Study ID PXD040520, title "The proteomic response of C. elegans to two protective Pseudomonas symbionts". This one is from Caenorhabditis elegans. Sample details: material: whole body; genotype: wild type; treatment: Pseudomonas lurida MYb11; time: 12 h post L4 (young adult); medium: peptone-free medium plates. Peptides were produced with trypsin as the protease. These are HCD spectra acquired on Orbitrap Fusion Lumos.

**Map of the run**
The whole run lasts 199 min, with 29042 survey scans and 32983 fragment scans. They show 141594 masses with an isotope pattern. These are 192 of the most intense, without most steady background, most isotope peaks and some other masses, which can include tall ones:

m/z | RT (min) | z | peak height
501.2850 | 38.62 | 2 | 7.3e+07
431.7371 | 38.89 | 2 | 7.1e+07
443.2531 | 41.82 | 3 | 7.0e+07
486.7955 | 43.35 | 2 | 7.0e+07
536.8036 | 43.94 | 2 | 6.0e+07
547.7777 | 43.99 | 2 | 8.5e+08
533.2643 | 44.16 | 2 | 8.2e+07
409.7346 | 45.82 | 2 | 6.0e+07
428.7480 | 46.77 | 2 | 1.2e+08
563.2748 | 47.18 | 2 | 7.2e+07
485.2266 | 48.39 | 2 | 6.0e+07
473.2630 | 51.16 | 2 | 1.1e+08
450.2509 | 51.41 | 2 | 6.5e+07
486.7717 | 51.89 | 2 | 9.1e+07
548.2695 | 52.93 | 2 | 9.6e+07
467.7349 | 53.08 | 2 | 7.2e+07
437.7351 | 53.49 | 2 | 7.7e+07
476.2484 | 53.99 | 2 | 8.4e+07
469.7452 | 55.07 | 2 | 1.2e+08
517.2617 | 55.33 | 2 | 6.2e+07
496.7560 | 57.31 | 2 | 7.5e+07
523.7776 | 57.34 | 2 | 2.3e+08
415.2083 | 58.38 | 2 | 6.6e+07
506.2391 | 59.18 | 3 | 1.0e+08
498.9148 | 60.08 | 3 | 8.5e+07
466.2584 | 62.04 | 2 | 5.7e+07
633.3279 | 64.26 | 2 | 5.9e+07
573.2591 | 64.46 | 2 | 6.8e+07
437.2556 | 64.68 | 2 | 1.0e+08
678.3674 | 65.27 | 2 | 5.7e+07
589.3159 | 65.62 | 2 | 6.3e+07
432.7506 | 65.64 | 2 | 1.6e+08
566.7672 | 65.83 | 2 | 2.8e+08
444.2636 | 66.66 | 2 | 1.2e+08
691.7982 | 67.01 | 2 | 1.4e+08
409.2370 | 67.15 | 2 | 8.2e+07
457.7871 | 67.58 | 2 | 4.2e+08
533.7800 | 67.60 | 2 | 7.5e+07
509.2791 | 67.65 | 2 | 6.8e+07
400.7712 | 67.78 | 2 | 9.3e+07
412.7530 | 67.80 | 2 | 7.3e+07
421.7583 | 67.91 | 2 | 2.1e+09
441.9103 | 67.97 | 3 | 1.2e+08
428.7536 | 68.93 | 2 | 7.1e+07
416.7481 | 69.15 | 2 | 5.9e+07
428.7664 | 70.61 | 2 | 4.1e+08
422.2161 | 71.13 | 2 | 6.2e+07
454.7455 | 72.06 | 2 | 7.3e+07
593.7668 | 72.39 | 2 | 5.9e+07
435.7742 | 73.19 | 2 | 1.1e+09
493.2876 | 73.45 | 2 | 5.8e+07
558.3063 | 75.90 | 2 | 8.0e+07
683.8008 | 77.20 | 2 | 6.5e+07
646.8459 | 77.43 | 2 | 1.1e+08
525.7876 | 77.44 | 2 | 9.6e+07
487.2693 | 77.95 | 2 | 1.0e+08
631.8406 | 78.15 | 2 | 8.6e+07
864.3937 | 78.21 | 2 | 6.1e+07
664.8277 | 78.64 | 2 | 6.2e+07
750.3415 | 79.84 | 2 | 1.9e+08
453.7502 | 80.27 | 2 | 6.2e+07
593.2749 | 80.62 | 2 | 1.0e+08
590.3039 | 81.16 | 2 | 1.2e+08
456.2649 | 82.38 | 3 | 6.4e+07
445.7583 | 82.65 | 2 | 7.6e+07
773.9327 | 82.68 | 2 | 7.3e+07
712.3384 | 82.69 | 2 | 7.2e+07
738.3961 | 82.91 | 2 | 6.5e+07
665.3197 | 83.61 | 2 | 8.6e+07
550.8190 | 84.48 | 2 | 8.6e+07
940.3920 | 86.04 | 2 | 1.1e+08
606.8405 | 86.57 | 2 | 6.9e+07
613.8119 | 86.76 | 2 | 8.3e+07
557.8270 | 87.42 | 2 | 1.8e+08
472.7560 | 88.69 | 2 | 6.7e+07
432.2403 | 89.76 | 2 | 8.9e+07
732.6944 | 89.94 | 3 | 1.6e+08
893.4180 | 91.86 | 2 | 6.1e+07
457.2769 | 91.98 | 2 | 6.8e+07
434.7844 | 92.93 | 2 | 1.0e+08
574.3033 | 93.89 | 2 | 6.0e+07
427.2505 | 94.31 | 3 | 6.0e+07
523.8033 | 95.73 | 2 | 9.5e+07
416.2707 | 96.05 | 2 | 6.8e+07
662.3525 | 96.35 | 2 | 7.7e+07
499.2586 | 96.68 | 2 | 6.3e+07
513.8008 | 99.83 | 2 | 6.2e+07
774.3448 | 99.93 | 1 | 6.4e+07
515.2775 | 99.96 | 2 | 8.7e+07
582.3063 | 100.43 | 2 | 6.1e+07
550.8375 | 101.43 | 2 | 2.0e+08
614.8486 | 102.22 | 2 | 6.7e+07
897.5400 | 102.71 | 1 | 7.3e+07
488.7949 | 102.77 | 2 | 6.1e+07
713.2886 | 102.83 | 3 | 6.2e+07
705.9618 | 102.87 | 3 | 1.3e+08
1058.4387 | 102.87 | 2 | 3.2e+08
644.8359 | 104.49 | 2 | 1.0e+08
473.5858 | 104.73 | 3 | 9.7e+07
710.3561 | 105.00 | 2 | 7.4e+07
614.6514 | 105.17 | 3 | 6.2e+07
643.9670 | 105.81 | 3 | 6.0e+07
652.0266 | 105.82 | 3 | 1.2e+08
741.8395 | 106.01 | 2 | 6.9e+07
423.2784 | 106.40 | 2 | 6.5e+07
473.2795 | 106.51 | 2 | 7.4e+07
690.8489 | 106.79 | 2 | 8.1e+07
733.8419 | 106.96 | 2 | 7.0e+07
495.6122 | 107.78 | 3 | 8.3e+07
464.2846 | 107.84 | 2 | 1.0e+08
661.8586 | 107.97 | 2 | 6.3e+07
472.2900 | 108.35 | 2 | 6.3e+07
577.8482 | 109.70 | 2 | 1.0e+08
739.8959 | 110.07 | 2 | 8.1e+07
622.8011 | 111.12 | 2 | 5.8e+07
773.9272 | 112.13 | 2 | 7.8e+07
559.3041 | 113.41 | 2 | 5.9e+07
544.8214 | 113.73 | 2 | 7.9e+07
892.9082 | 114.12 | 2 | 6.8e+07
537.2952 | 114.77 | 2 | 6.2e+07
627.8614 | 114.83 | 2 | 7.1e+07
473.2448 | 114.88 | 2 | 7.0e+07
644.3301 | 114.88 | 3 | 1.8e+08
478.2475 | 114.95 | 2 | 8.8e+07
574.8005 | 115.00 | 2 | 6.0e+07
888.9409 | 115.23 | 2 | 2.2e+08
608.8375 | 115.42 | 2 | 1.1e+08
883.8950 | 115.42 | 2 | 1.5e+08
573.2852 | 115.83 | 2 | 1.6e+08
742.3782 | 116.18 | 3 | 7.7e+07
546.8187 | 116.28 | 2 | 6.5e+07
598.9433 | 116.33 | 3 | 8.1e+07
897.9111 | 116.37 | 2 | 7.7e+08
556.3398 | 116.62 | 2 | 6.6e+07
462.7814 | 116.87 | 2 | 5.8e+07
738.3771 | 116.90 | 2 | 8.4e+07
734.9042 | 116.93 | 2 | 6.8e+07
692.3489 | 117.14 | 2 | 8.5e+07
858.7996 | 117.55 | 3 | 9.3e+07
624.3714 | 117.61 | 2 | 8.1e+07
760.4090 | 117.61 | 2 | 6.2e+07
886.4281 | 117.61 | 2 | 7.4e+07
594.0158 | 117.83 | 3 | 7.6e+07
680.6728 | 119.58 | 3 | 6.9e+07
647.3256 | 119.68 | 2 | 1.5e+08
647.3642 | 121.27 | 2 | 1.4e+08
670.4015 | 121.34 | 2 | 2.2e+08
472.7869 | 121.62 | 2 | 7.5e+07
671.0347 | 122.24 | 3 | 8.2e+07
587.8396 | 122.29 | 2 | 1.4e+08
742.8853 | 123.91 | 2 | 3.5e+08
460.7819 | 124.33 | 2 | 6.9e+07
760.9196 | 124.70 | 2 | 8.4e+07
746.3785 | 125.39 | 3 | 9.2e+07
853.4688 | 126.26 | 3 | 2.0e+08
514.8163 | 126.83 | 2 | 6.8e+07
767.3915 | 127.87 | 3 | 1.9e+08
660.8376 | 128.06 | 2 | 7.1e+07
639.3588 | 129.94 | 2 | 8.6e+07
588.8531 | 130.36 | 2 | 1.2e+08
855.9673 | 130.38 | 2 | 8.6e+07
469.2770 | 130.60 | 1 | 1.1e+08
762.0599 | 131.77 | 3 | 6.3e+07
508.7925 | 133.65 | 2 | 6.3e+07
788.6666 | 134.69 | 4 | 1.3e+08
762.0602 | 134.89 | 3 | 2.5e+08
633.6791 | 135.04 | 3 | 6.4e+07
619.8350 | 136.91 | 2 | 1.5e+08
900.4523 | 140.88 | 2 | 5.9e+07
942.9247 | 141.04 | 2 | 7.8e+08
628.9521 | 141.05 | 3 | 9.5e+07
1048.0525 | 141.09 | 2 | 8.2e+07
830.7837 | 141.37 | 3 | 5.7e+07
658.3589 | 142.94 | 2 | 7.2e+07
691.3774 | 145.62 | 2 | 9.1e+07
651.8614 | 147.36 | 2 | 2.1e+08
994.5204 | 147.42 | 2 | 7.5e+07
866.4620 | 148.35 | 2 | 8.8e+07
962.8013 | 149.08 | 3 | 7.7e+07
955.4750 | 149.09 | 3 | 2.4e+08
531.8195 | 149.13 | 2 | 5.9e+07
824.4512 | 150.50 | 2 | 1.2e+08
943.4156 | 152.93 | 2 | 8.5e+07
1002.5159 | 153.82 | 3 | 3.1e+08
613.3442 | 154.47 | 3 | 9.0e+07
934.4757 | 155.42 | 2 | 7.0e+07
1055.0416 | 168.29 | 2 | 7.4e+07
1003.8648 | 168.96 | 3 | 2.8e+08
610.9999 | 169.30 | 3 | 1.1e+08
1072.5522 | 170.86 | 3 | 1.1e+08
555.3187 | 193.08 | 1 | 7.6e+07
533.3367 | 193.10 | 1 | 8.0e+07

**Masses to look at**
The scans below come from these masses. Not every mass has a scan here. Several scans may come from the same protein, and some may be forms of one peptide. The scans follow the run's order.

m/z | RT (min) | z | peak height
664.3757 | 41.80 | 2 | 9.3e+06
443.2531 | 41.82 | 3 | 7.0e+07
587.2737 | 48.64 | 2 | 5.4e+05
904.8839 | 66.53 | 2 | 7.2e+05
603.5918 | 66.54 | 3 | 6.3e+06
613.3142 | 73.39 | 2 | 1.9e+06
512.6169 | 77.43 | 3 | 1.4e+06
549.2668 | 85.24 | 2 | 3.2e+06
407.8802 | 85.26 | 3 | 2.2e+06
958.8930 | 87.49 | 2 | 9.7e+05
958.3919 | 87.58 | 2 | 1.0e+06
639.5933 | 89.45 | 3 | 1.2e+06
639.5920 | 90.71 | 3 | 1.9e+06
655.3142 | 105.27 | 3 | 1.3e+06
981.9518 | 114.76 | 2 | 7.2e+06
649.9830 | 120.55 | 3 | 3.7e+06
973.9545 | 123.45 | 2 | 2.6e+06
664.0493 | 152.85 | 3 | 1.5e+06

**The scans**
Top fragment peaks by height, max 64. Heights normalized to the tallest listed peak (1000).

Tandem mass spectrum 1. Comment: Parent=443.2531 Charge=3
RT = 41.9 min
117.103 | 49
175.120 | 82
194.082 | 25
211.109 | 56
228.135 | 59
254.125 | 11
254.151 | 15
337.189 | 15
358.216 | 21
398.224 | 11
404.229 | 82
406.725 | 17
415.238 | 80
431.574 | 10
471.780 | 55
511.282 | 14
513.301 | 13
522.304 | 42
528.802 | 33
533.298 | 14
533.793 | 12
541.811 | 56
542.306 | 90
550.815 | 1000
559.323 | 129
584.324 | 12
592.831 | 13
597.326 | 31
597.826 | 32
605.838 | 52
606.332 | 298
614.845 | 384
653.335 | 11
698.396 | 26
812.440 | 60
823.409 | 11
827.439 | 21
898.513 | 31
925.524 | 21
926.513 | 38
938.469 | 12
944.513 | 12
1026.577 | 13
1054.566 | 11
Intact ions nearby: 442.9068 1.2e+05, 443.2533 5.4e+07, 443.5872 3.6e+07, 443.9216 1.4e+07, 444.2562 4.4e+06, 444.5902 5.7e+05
Possible identities:
#1 VQGTLNRPTSVR (0.99)
Source protein: Vitellogenin-6 (vit-6, P18948)
Interpreted peaks:
175.120 → y1
559.323 → y5
358.216 → y6^2
415.238 → y7^2
471.780 → y8^2
522.304 → y9^2
550.815 → y10^2
614.845 → y11^2
228.135 → b2
1054.566 → b10
698.396 → y6-17
812.440 → y7-17
406.725 → y7-17^2
925.524 → y8-17
1026.577 → y9-17
513.301 → y9-18^2
541.811 → y10-18^2
542.306 → y10-17^2
605.838 → y11-18^2
606.332 → y11-17^2
211.109 → b2-17

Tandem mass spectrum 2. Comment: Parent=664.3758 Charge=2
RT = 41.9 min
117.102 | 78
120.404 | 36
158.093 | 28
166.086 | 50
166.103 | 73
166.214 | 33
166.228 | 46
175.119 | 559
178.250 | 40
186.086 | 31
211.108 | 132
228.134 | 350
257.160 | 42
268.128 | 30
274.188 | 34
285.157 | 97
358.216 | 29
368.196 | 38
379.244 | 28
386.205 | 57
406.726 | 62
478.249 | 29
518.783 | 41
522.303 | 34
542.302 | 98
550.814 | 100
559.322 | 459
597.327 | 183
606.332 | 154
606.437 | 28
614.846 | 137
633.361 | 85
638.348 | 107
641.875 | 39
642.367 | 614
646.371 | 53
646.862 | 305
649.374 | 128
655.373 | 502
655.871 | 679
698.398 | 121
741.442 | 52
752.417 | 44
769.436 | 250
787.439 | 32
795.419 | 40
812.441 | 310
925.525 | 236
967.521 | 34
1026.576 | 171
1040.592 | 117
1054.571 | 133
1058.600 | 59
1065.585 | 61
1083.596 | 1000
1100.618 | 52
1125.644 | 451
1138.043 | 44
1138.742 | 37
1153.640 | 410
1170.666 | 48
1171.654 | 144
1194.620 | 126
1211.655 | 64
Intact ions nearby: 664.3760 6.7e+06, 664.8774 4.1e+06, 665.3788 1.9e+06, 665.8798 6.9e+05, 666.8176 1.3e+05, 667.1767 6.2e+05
The same neutral mass as scan 1, in a different charge state and at about the same time. Shared peaks include that scan's b2, b10, y1, y5, y6^2, y9^2, y10^2 and y11^2.
Possible identities:
#1 VQGTLNRPTSVR (0.99)
Source protein: Vitellogenin-6 (vit-6, P18948)
Interpreted peaks:
175.119 → y1
274.188 → y2
559.322 → y5
358.216 → y6^2
522.303 → y9^2
1100.618 → y10
550.814 → y10^2
614.846 → y11^2
228.134 → b2
285.157 → b3
386.205 → b4
769.436 → b7
967.521 → b9
1054.571 → b10
1153.640 → b11
158.093 → y1-17
542.302 → y5-17
698.398 → y6-17
812.441 → y7-17
406.726 → y7-17^2
925.525 → y8-17
1026.576 → y9-17
1083.596 → y10-17
1211.655 → y11-17
606.332 → y11-17^2
211.108 → b2-17
268.128 → b3-17
368.196 → b4-18
752.417 → b7-17
518.783 → b10-18^2
257.160 → a3
741.442 → a7
1125.644 → a11
655.373 → p-18^2
655.871 → p-17^2
186.086 → internal QG

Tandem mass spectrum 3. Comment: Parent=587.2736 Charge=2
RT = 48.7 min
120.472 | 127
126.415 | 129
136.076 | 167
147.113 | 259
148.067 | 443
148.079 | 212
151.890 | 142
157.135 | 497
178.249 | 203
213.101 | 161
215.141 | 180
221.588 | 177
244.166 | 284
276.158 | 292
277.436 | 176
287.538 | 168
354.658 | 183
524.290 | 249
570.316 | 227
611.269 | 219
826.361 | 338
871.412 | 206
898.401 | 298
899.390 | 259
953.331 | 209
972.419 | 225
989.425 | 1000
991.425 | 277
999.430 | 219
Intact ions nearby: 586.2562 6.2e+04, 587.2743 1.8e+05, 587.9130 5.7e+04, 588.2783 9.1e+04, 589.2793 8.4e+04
Possible identities:
#1 AIYNTPSEEK plus a sodium ion in place of a proton (+21.982 Da), site not determined (0.90)
Source protein: Vitellogenin-6 (vit-6, P18948)
Interpreted peaks:
147.113 → y1
276.158 → y2
611.269 → y5
826.361 → y7
989.425 → y8
898.401 → b8
157.135 → a2
136.076 → immonium Y

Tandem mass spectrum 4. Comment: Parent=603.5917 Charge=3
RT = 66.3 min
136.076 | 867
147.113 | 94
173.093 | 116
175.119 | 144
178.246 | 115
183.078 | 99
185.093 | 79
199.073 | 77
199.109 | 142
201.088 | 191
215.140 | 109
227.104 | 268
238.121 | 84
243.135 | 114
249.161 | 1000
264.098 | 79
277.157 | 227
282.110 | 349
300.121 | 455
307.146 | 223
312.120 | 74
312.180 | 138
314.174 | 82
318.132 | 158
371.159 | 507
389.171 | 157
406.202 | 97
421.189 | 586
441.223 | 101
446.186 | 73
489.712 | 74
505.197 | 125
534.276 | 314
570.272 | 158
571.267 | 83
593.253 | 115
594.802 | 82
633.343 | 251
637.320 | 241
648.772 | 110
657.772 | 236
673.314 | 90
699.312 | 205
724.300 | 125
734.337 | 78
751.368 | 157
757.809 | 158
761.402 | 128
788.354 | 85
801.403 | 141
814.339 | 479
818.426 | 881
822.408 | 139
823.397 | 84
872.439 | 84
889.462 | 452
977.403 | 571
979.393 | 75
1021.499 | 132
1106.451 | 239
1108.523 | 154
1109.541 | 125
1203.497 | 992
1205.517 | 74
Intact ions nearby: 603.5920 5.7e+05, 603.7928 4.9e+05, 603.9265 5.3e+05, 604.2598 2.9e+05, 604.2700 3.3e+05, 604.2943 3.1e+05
Possible identities:
#1 YLEAEPEYDEEEHR (0.99)
Source protein: Vitellogenin-6 (vit-6, P18948)
Interpreted peaks:
175.119 → y1
312.180 → y2
441.223 → y3
570.272 → y4
699.312 → y5
814.339 → y6
977.403 → y7
1106.451 → y8
1203.497 → y9
277.157 → b2
406.202 → b3
593.253 → y9-18^2
657.772 → y10-18^2
757.809 → y12-18^2
249.161 → a2
173.093 → internal EA-28
183.078 → internal EA-18
199.109 → internal EP-28
201.088 → internal EA
215.140 → internal LE-28
227.104 → internal EP
243.135 → internal LE
314.174 → internal LEA
505.197 → internal PEYD
136.076 → immonium Y

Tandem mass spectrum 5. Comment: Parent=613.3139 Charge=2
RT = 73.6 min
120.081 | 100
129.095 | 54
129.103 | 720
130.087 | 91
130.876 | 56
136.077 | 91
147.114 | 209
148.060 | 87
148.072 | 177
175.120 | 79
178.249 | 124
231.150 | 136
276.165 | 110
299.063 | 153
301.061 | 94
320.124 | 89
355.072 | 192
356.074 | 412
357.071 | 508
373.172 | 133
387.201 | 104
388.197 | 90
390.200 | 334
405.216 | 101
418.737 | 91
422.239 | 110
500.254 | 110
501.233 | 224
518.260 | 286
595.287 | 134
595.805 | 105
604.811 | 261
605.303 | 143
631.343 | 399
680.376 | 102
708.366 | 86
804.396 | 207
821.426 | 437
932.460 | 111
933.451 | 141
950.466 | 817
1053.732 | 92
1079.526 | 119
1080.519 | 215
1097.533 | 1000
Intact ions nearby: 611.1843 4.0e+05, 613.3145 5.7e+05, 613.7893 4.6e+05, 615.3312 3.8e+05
Possible identities:
#1 KFEW(+3.99)LQNEK (0.90)
Source protein: Vitellogenin-6 (vit-6, P18948)
Interpreted peaks:
147.114 → y1
390.200 → y3
518.260 → y4
631.343 → y5
821.426 → y6
1097.533 → y8
405.216 → b3
595.287 → b4
1079.526 → b8
129.103 → y1-18
130.087 → y1-17
373.172 → y3-17
500.254 → y4-18
501.233 → y4-17
804.396 → y6-17
387.201 → b3-18
932.460 → b7-18
933.451 → b7-17
604.811 → p-17^2
320.124 → internal EW(+3.99)
120.081 → immonium F

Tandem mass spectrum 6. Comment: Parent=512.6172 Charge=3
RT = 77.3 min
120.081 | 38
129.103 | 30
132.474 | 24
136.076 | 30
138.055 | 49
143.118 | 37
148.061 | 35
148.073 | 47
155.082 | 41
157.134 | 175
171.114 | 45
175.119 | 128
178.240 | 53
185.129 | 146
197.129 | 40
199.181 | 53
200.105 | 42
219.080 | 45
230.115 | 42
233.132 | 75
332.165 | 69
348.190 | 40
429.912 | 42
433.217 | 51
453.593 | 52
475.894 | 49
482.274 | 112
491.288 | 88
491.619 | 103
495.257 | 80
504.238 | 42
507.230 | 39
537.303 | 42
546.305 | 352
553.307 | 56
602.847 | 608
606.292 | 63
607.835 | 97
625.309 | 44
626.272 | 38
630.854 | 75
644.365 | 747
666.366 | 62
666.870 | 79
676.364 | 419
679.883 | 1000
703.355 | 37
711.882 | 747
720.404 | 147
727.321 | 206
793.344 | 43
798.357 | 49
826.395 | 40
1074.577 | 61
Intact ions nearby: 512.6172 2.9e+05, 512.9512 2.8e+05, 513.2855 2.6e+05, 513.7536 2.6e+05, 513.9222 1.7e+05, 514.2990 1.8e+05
Possible identities:
#1 IAM(+15.99)IQSRPVTFTR (0.99)
Source protein: Vitellogenin-6 (vit-6, P18948)
Interpreted peaks:
175.119 → y1
720.404 → y6
482.274 → y8^2
546.305 → y9^2
602.847 → y10^2
676.364 → y11^2
711.882 → y12^2
185.129 → b2
332.165 → b3
1074.577 → y9-17
537.303 → y9-18^2
644.365 → y11-64^2
679.883 → y12-64^2
157.134 → a2
491.288 → p-64^3
197.129 → internal PV
219.080 → internal AM(+15.99)
120.081 → immonium F
491.619 → p-64^3 M+1

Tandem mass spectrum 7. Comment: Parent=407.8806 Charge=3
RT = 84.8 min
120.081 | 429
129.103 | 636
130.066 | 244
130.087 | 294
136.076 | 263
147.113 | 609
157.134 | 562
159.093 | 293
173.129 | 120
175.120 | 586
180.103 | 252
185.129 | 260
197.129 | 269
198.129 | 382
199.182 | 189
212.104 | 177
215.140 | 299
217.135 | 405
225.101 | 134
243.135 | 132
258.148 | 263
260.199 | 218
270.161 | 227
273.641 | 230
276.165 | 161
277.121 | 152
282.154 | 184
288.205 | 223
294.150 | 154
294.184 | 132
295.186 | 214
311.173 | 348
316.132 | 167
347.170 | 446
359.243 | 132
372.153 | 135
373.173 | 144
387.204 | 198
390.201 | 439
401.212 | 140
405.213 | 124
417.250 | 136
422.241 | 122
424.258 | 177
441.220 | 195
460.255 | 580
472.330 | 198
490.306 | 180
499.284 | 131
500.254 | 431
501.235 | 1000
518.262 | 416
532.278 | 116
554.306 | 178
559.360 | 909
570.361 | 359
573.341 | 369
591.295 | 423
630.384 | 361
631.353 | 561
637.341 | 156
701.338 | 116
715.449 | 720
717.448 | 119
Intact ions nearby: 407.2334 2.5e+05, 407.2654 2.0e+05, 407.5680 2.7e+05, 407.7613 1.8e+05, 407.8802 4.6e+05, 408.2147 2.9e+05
Relative to scan 5, this peptide measures about 3.99 Da lighter. The peaks in common include scan 5's b3, y1, y3, y4 and y5. Moved by the same mass: that scan's b4 to 591.295.
Possible identities:
#1 KFEWLQNEK (0.99)
Source protein: Vitellogenin-6 (vit-6, P18948)
Interpreted peaks:
147.113 → y1
390.201 → y3
518.262 → y4
631.353 → y5
405.213 → b3
591.295 → b4
129.103 → y1-18
130.087 → y1-17
258.148 → y2-18
130.066 → y2-17^2
373.173 → y3-17
500.254 → y4-18
501.235 → y4-17
387.204 → b3-18
372.153 → internal QNE
120.081 → immonium F
159.093 → immonium W

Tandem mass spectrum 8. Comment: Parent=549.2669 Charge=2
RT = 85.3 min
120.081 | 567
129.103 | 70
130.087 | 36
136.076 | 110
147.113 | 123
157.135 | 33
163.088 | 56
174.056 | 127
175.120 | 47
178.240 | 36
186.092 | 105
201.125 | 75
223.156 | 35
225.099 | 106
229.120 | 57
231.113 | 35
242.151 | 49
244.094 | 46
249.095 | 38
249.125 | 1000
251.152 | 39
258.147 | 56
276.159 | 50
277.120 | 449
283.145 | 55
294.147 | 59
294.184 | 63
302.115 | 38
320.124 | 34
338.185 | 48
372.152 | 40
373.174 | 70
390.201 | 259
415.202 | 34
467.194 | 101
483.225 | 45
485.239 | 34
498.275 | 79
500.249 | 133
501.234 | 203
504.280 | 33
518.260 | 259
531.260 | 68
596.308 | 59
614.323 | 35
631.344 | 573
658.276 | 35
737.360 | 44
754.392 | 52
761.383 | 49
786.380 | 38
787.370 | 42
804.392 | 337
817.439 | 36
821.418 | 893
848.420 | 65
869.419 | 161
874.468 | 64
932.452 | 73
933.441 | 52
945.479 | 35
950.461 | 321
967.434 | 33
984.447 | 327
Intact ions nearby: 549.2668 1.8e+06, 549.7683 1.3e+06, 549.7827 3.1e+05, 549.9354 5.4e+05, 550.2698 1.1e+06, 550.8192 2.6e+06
Relative to scan 5, this peptide measures about 128.09 Da lighter. Recurring here: scan 5's y1, y3, y4, y5 and y6. Shifted by that mass: that scan's b3 to 277.120 (b2 here), b4 to 467.194 (b3 here).
Possible identities:
#1 FEW(+3.99)LQNEK (0.90)
Source protein: Vitellogenin-6 (vit-6, P18948)
Interpreted peaks:
147.113 → y1
276.159 → y2
390.201 → y3
518.260 → y4
631.344 → y5
821.418 → y6
950.461 → y7
277.120 → b2
467.194 → b3
129.103 → y1-18
130.087 → y1-17
258.147 → y2-18
373.174 → y3-17
500.249 → y4-18
501.234 → y4-17
614.323 → y5-17
804.392 → y6-17
932.452 → y7-18
933.441 → y7-17
249.125 → a2
242.151 → internal LQ
244.094 → internal NE
302.115 → internal EW(+3.99)-18
320.124 → internal EW(+3.99)
372.152 → internal QNE
485.239 → internal LQNE
120.081 → immonium F

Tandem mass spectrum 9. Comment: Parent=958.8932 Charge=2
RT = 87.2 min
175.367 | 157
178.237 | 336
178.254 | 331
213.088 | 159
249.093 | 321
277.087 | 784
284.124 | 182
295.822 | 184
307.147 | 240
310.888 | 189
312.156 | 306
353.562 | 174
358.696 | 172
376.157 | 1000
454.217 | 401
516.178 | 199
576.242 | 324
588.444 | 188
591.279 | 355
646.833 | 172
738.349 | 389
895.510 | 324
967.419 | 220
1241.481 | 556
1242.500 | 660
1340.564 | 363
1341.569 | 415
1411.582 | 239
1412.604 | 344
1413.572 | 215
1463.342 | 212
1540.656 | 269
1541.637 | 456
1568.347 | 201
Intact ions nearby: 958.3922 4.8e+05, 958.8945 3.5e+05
Possible identities:
#1 M(+15.99)EVEAVC(+57.02)NNDFHFC(+57.02)K via the M+1 peak (0.99)
Source protein: Vitellogenin-6 (vit-6, P18948)
Interpreted peaks:
307.147 → y2
454.217 → y3
591.279 → y4
738.349 → y5
967.419 → y7
1241.481 → y9
1340.564 → y10
1411.582 → y11
1540.656 → y12
277.087 → b2
376.157 → b3
576.242 → b5
213.088 → b2-64
312.156 → b3-64
249.093 → a2
1341.569 → y10 M+1

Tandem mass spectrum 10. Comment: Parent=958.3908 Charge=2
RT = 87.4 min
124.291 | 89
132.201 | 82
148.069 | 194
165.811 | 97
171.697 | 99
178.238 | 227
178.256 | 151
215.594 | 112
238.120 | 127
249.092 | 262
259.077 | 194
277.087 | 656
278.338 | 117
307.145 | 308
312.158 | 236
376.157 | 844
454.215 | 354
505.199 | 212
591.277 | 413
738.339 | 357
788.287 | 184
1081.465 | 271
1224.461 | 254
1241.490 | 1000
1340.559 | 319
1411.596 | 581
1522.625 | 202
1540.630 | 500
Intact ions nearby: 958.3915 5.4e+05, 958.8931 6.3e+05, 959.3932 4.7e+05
Possible identities:
#1 M(+15.99)EVEAVC(+57.02)NNDFHFC(+57.02)K (0.99)
Source protein: Vitellogenin-6 (vit-6, P18948)
Interpreted peaks:
307.145 → y2
454.215 → y3
591.277 → y4
738.339 → y5
1081.465 → y8
1241.490 → y9
1340.559 → y10
1411.596 → y11
1540.630 → y12
277.087 → b2
376.157 → b3
505.199 → b4
1224.461 → y9-17
1522.625 → y12-18
259.077 → b2-18
312.158 → b3-64
249.092 → a2

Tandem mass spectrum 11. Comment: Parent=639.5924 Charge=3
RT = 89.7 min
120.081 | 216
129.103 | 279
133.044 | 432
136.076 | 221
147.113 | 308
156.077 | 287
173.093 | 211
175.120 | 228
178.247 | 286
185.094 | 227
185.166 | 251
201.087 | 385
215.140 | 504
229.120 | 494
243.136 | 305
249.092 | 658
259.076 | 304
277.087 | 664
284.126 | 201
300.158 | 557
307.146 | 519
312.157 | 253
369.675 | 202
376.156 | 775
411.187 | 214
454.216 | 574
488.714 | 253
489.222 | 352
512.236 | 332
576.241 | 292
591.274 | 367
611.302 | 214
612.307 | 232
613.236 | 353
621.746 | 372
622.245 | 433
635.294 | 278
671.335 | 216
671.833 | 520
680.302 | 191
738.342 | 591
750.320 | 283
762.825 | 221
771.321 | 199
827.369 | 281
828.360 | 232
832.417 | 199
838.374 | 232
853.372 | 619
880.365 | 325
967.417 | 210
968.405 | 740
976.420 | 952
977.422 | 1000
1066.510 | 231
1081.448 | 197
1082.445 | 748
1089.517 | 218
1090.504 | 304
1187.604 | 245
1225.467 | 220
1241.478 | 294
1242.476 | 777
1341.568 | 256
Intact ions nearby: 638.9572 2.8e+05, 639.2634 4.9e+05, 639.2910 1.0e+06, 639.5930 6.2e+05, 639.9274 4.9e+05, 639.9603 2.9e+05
Relative to scan 10, this peptide measures about 0.99 Da heavier. The peaks in common include scan 10's b2, b3, y2, y3, y4 and y5. Moved by the same mass: that scan's y8 to 1082.445, y9 to 1242.476.
Possible identities:
#1 M(+15.99)EVEAVC(+57.02)NN(+0.98)DFHFC(+57.02)K (0.60)
#2 M(+15.99)EVEAVC(+57.02)N(+0.98)NDFHFC(+57.02)K (0.35)
Positional isomers that this scan does not fully resolve.
Source protein: Vitellogenin-6 (vit-6, P18948)
Interpreted peaks (top candidate):
147.113 → y1
307.146 → y2
454.216 → y3
591.274 → y4
738.342 → y5
369.675 → y5^2
853.372 → y6
968.405 → y7
1082.445 → y8
1242.476 → y9
621.746 → y9^2
771.321 → y12^2
277.087 → b2
376.156 → b3
576.241 → b5
129.103 → y1-18
1225.467 → y9-17
613.236 → y9-17^2
259.076 → b2-18
312.157 → b3-64
512.236 → b5-64
249.092 → a2
300.158 → internal VEA
120.081 → immonium F
133.044 → immonium C(cam)
622.245 → y9^2 M+1

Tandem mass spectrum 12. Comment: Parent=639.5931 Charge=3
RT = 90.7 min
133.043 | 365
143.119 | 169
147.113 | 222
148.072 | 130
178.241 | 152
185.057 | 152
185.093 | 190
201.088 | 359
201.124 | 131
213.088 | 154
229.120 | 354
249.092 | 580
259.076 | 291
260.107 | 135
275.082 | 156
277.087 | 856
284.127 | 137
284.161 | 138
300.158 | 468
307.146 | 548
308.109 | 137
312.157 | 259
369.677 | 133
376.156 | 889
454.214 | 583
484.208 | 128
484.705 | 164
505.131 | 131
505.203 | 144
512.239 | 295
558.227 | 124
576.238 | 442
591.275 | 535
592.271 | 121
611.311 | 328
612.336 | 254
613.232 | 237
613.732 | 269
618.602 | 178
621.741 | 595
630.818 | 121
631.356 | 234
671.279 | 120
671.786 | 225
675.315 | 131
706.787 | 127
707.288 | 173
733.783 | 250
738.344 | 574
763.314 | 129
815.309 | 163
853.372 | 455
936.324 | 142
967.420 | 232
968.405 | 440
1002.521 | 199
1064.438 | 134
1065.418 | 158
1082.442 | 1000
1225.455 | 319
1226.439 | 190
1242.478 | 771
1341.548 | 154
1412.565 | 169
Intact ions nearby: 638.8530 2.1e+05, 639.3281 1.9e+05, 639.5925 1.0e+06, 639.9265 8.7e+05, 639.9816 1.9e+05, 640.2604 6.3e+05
Relative to scan 10, this peptide measures about 0.99 Da heavier. Shared peaks include that scan's b2, b3, b4, y2, y3, y4 and y5. Moved by the same mass: that scan's y8 to 1082.442, y9 to 1242.478, y10 to 1341.548, y11 to 1412.565.
Possible identities:
#1 M(+15.99)EVEAVC(+57.02)NN(+0.98)DFHFC(+57.02)K (0.80)
#2 M(+15.99)EVEAVC(+57.02)N(+0.98)NDFHFC(+57.02)K (0.20)
Positional isomers that this scan does not fully resolve.
Source protein: Vitellogenin-6 (vit-6, P18948)
Interpreted peaks (top candidate):
147.113 → y1
307.146 → y2
454.214 → y3
591.275 → y4
738.344 → y5
369.677 → y5^2
853.372 → y6
968.405 → y7
484.705 → y7^2
1082.442 → y8
1242.478 → y9
621.741 → y9^2
1341.548 → y10
671.279 → y10^2
1412.565 → y11
706.787 → y11^2
277.087 → b2
376.156 → b3
505.203 → b4
576.238 → b5
675.315 → b6
1064.438 → y8-18
1065.418 → y8-17
1225.455 → y9-17
613.232 → y9-17^2
213.088 → b2-64
259.076 → b2-18
312.157 → b3-64
512.239 → b5-64
558.227 → b5-18
611.311 → b6-64
249.092 → a2
201.088 → internal EA
201.124 → internal EV-28
229.120 → internal EV
260.107 → internal VC(+57.02)
275.082 → internal C(+57.02)N
300.158 → internal VEA
308.109 → internal FC(+57.02)
133.043 → immonium C(cam)
613.732 → y9-17^2 M+1
707.288 → y11^2 M+1

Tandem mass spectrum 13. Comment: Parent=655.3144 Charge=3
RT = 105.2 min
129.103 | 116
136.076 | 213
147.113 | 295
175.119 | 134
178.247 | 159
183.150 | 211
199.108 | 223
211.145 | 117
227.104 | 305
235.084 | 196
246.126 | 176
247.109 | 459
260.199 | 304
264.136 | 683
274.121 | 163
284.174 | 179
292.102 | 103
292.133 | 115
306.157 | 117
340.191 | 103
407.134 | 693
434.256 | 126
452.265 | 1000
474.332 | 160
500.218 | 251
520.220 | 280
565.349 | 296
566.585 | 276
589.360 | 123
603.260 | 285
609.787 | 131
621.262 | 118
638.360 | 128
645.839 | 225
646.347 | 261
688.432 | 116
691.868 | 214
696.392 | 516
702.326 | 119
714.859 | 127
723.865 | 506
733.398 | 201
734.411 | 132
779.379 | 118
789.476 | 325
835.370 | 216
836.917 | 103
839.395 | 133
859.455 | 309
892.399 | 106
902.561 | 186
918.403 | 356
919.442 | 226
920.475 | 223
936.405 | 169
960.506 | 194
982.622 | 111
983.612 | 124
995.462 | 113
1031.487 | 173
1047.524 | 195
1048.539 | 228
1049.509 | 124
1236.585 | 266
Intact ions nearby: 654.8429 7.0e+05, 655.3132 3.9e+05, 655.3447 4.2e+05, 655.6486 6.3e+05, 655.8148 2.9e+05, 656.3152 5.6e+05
Possible identities:
#1 QYPEPIEM(+15.99)TYMLPAHK (0.99)
Source protein: Vitellogenin-6 (vit-6, P18948)
Interpreted peaks:
147.113 → y1
284.174 → y2
452.265 → y4
565.349 → y5
696.392 → y6
859.455 → y7
960.506 → y8
1236.585 → y10
723.865 → y12^2
836.917 → y14^2
292.133 → b2
129.103 → y1-18
434.256 → y4-18
609.787 → y10-18^2
691.868 → y12-64^2
714.859 → y12-18^2
779.379 → y13-18^2
274.121 → b2-18
500.218 → b4-18
839.395 → b7-18
264.136 → a2
306.157 → internal PAH
340.191 → internal EPI
136.076 → immonium Y

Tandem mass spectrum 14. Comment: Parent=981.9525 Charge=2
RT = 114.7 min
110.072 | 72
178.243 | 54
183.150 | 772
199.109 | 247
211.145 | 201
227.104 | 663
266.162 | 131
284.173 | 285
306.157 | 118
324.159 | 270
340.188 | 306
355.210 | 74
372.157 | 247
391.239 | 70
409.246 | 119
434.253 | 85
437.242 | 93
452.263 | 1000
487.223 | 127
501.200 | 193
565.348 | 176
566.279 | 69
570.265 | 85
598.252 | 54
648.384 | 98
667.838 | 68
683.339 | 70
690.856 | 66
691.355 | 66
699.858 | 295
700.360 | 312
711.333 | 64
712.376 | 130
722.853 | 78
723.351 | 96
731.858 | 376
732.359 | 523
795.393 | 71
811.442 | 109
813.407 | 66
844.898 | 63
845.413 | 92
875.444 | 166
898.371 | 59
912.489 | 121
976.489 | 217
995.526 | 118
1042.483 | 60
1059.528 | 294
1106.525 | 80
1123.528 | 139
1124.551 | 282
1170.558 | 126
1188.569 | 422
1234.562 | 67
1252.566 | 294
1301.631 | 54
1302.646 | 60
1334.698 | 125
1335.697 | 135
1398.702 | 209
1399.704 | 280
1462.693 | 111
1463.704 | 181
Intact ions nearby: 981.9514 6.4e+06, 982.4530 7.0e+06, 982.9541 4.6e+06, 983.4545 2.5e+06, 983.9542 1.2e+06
Against scan 13, this peptide measures about 1.03 Da lighter. Recurring here: scan 13's y2, y4 and y5.
Possible identities:
#1 (-17.03)-QYPEPIEM(+15.99)TYM(+15.99)LPAHK (0.99)
Source protein: Vitellogenin-6 (vit-6, P18948)
Interpreted peaks:
284.173 → y2
355.210 → y3
452.263 → y4
565.348 → y5
712.376 → y6
875.444 → y7
976.489 → y8
1123.528 → y9
1252.566 → y10
683.339 → y11^2
1462.693 → y12
731.858 → y12^2
844.898 → y14^2
372.157 → b3
501.200 → b4
598.252 → b5
711.333 → b6
266.162 → y2-18
434.253 → y4-18
648.384 → y6-64
811.442 → y7-64
912.489 → y8-64
1059.528 → y9-64
1188.569 → y10-64
1234.562 → y10-18
1398.702 → y12-64
699.858 → y12-64^2
722.853 → y12-18^2
723.351 → y12-17^2
306.157 → internal PAH
340.188 → internal EPI
437.242 → internal PEPI
487.223 → internal PIEM(+15.99)
566.279 → internal PEPIE
110.072 → immonium H
700.360 → y12-64^2 M+1
732.359 → y12^2 M+1
1399.704 → y12-64 M+1
1463.704 → y12 M+1

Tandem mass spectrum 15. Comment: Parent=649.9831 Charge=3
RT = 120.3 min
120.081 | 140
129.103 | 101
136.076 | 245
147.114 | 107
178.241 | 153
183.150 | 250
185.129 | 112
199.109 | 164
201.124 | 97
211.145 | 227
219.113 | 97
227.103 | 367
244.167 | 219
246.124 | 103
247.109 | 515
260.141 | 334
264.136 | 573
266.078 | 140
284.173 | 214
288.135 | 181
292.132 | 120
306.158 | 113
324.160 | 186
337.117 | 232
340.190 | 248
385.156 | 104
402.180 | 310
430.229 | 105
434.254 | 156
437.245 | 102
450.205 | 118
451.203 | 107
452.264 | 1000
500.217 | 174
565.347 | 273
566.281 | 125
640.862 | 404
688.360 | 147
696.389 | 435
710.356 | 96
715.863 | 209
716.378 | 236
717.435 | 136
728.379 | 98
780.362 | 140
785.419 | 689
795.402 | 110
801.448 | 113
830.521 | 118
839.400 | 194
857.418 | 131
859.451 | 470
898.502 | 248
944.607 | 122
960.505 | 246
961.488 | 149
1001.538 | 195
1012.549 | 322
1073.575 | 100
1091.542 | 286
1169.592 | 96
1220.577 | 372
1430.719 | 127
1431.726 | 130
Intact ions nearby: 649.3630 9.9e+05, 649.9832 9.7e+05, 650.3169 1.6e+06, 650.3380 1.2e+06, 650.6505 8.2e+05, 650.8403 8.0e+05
Compared with scan 13, this peptide measures about 15.99 Da lighter. The peaks in common include scan 13's b2, y1, y2, y4, y5, y6, y7 and y8. Moved by the same mass, divided by the ion's charge: scan 13's y10 to 1220.577, y12^2 to 715.863.
Possible identities:
#1 QYPEPIEMTYMLPAHK (0.99)
Source protein: Vitellogenin-6 (vit-6, P18948)
Interpreted peaks:
147.114 → y1
284.173 → y2
452.264 → y4
565.347 → y5
696.389 → y6
859.451 → y7
430.229 → y7^2
960.505 → y8
1091.542 → y9
1220.577 → y10
1430.719 → y12
715.863 → y12^2
292.132 → b2
857.418 → b7
129.103 → y1-18
434.254 → y4-18
340.190 → y6-17^2
500.217 → b4-18
710.356 → b6-18
839.400 → b7-18
264.136 → a2
183.150 → internal PI-28
199.109 → internal PE-28
211.145 → internal PI
227.103 → internal PE
306.158 → internal PAH
566.281 → internal PEPIE
136.076 → immonium Y
1431.726 → y12 M+1

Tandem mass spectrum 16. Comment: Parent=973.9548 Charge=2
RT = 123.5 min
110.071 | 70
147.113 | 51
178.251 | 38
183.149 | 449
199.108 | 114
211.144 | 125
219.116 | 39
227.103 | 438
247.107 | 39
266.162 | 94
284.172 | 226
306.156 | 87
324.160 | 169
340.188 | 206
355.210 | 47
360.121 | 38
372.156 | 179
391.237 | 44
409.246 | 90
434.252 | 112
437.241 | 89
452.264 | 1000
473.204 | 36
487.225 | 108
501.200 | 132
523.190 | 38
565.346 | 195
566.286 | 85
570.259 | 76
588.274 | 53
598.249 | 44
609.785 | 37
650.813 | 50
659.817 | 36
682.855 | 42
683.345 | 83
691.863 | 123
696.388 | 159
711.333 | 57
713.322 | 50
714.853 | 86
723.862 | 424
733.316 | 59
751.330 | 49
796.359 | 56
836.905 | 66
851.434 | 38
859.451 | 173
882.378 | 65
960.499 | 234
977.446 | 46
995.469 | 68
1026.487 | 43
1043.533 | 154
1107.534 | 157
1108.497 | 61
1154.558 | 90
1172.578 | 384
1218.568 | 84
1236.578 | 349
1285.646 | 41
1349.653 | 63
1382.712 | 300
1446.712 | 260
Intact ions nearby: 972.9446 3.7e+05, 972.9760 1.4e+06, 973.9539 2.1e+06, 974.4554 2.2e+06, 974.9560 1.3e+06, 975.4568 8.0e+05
Against scan 14, the neutral mass is about 16.00 Da lighter. Recurring here: that scan's b3, b4, b5, b6, y2, y3, y4 and y5. Moved by the same mass: scan 14's y6 to 696.388, y7 to 859.451, y8 to 960.499, y9 to 1107.534, y10 to 1236.578.
Possible identities:
#1 (-17.03)-QYPEPIEM(+15.99)TYMLPAHK (0.99)
Source protein: Vitellogenin-6 (vit-6, P18948)
Interpreted peaks:
147.113 → y1
284.172 → y2
355.210 → y3
452.264 → y4
565.346 → y5
696.388 → y6
859.451 → y7
960.499 → y8
1107.534 → y9
1236.578 → y10
1349.653 → y11
1446.712 → y12
723.862 → y12^2
836.905 → y14^2
372.156 → b3
501.200 → b4
598.249 → b5
711.333 → b6
266.162 → y2-18
434.252 → y4-18
1043.533 → y9-64
1172.578 → y10-64
1218.568 → y10-18
609.785 → y10-18^2
1382.712 → y12-64
691.863 → y12-64^2
714.853 → y12-18^2
247.107 → a2
473.204 → a4
570.259 → a5
683.345 → a6
183.149 → internal PI-28
199.108 → internal PE-28
211.144 → internal PI
227.103 → internal PE
306.156 → internal PAH
340.188 → internal EPI
437.241 → internal PEPI
487.225 → internal PIEM(+15.99)
566.286 → internal PEPIE
588.274 → internal PIEM(+15.99)T
713.322 → internal PEPIEM(+15.99)
751.330 → internal PIEM(+15.99)TY
110.071 → immonium H

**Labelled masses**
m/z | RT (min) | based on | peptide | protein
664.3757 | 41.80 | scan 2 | VQGTLNRPTSVR | vit-6
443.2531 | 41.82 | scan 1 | VQGTLNRPTSVR | vit-6
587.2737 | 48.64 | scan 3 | AIYNTPSEEK + a sodium ion in place of a proton (+21.982 Da) (site open) | vit-6
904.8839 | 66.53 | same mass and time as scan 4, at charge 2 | YLEAEPEYDEEEHR | vit-6
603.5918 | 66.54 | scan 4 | YLEAEPEYDEEEHR | vit-6
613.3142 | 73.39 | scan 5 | KFEW(+3.99)LQNEK | vit-6
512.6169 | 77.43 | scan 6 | IAM(+15.99)IQSRPVTFTR | vit-6
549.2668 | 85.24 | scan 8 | FEW(+3.99)LQNEK | vit-6
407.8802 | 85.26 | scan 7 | KFEWLQNEK | vit-6
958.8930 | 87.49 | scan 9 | M(+15.99)EVEAVC(+57.02)NNDFHFC(+57.02)K via the M+1 peak | vit-6
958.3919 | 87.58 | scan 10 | M(+15.99)EVEAVC(+57.02)NNDFHFC(+57.02)K | vit-6
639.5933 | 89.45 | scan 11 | M(+15.99)EVEAVC(+57.02)NN(+0.98)DFHFC(+57.02)K (site uncertain) | vit-6
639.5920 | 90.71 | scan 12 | M(+15.99)EVEAVC(+57.02)NN(+0.98)DFHFC(+57.02)K (site uncertain) | vit-6
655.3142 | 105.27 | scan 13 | QYPEPIEM(+15.99)TYMLPAHK | vit-6
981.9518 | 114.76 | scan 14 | (-17.03)-QYPEPIEM(+15.99)TYM(+15.99)LPAHK | vit-6
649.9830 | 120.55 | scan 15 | QYPEPIEMTYMLPAHK | vit-6
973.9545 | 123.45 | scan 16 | (-17.03)-QYPEPIEM(+15.99)TYMLPAHK | vit-6
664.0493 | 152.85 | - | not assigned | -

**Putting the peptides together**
- Scans 1, 2, 3, 4, 5, 6, 7, 8, 9, 10, 11, 12, 13, 14, 15 and 16: 8 peptides of Vitellogenin-6 (vit-6, P18948). These scans cover residues 959-968, 970-982, 990-1005, 1020-1031, 1082-1095, 1101-1109 and 1126-1140 of its 1651 residues.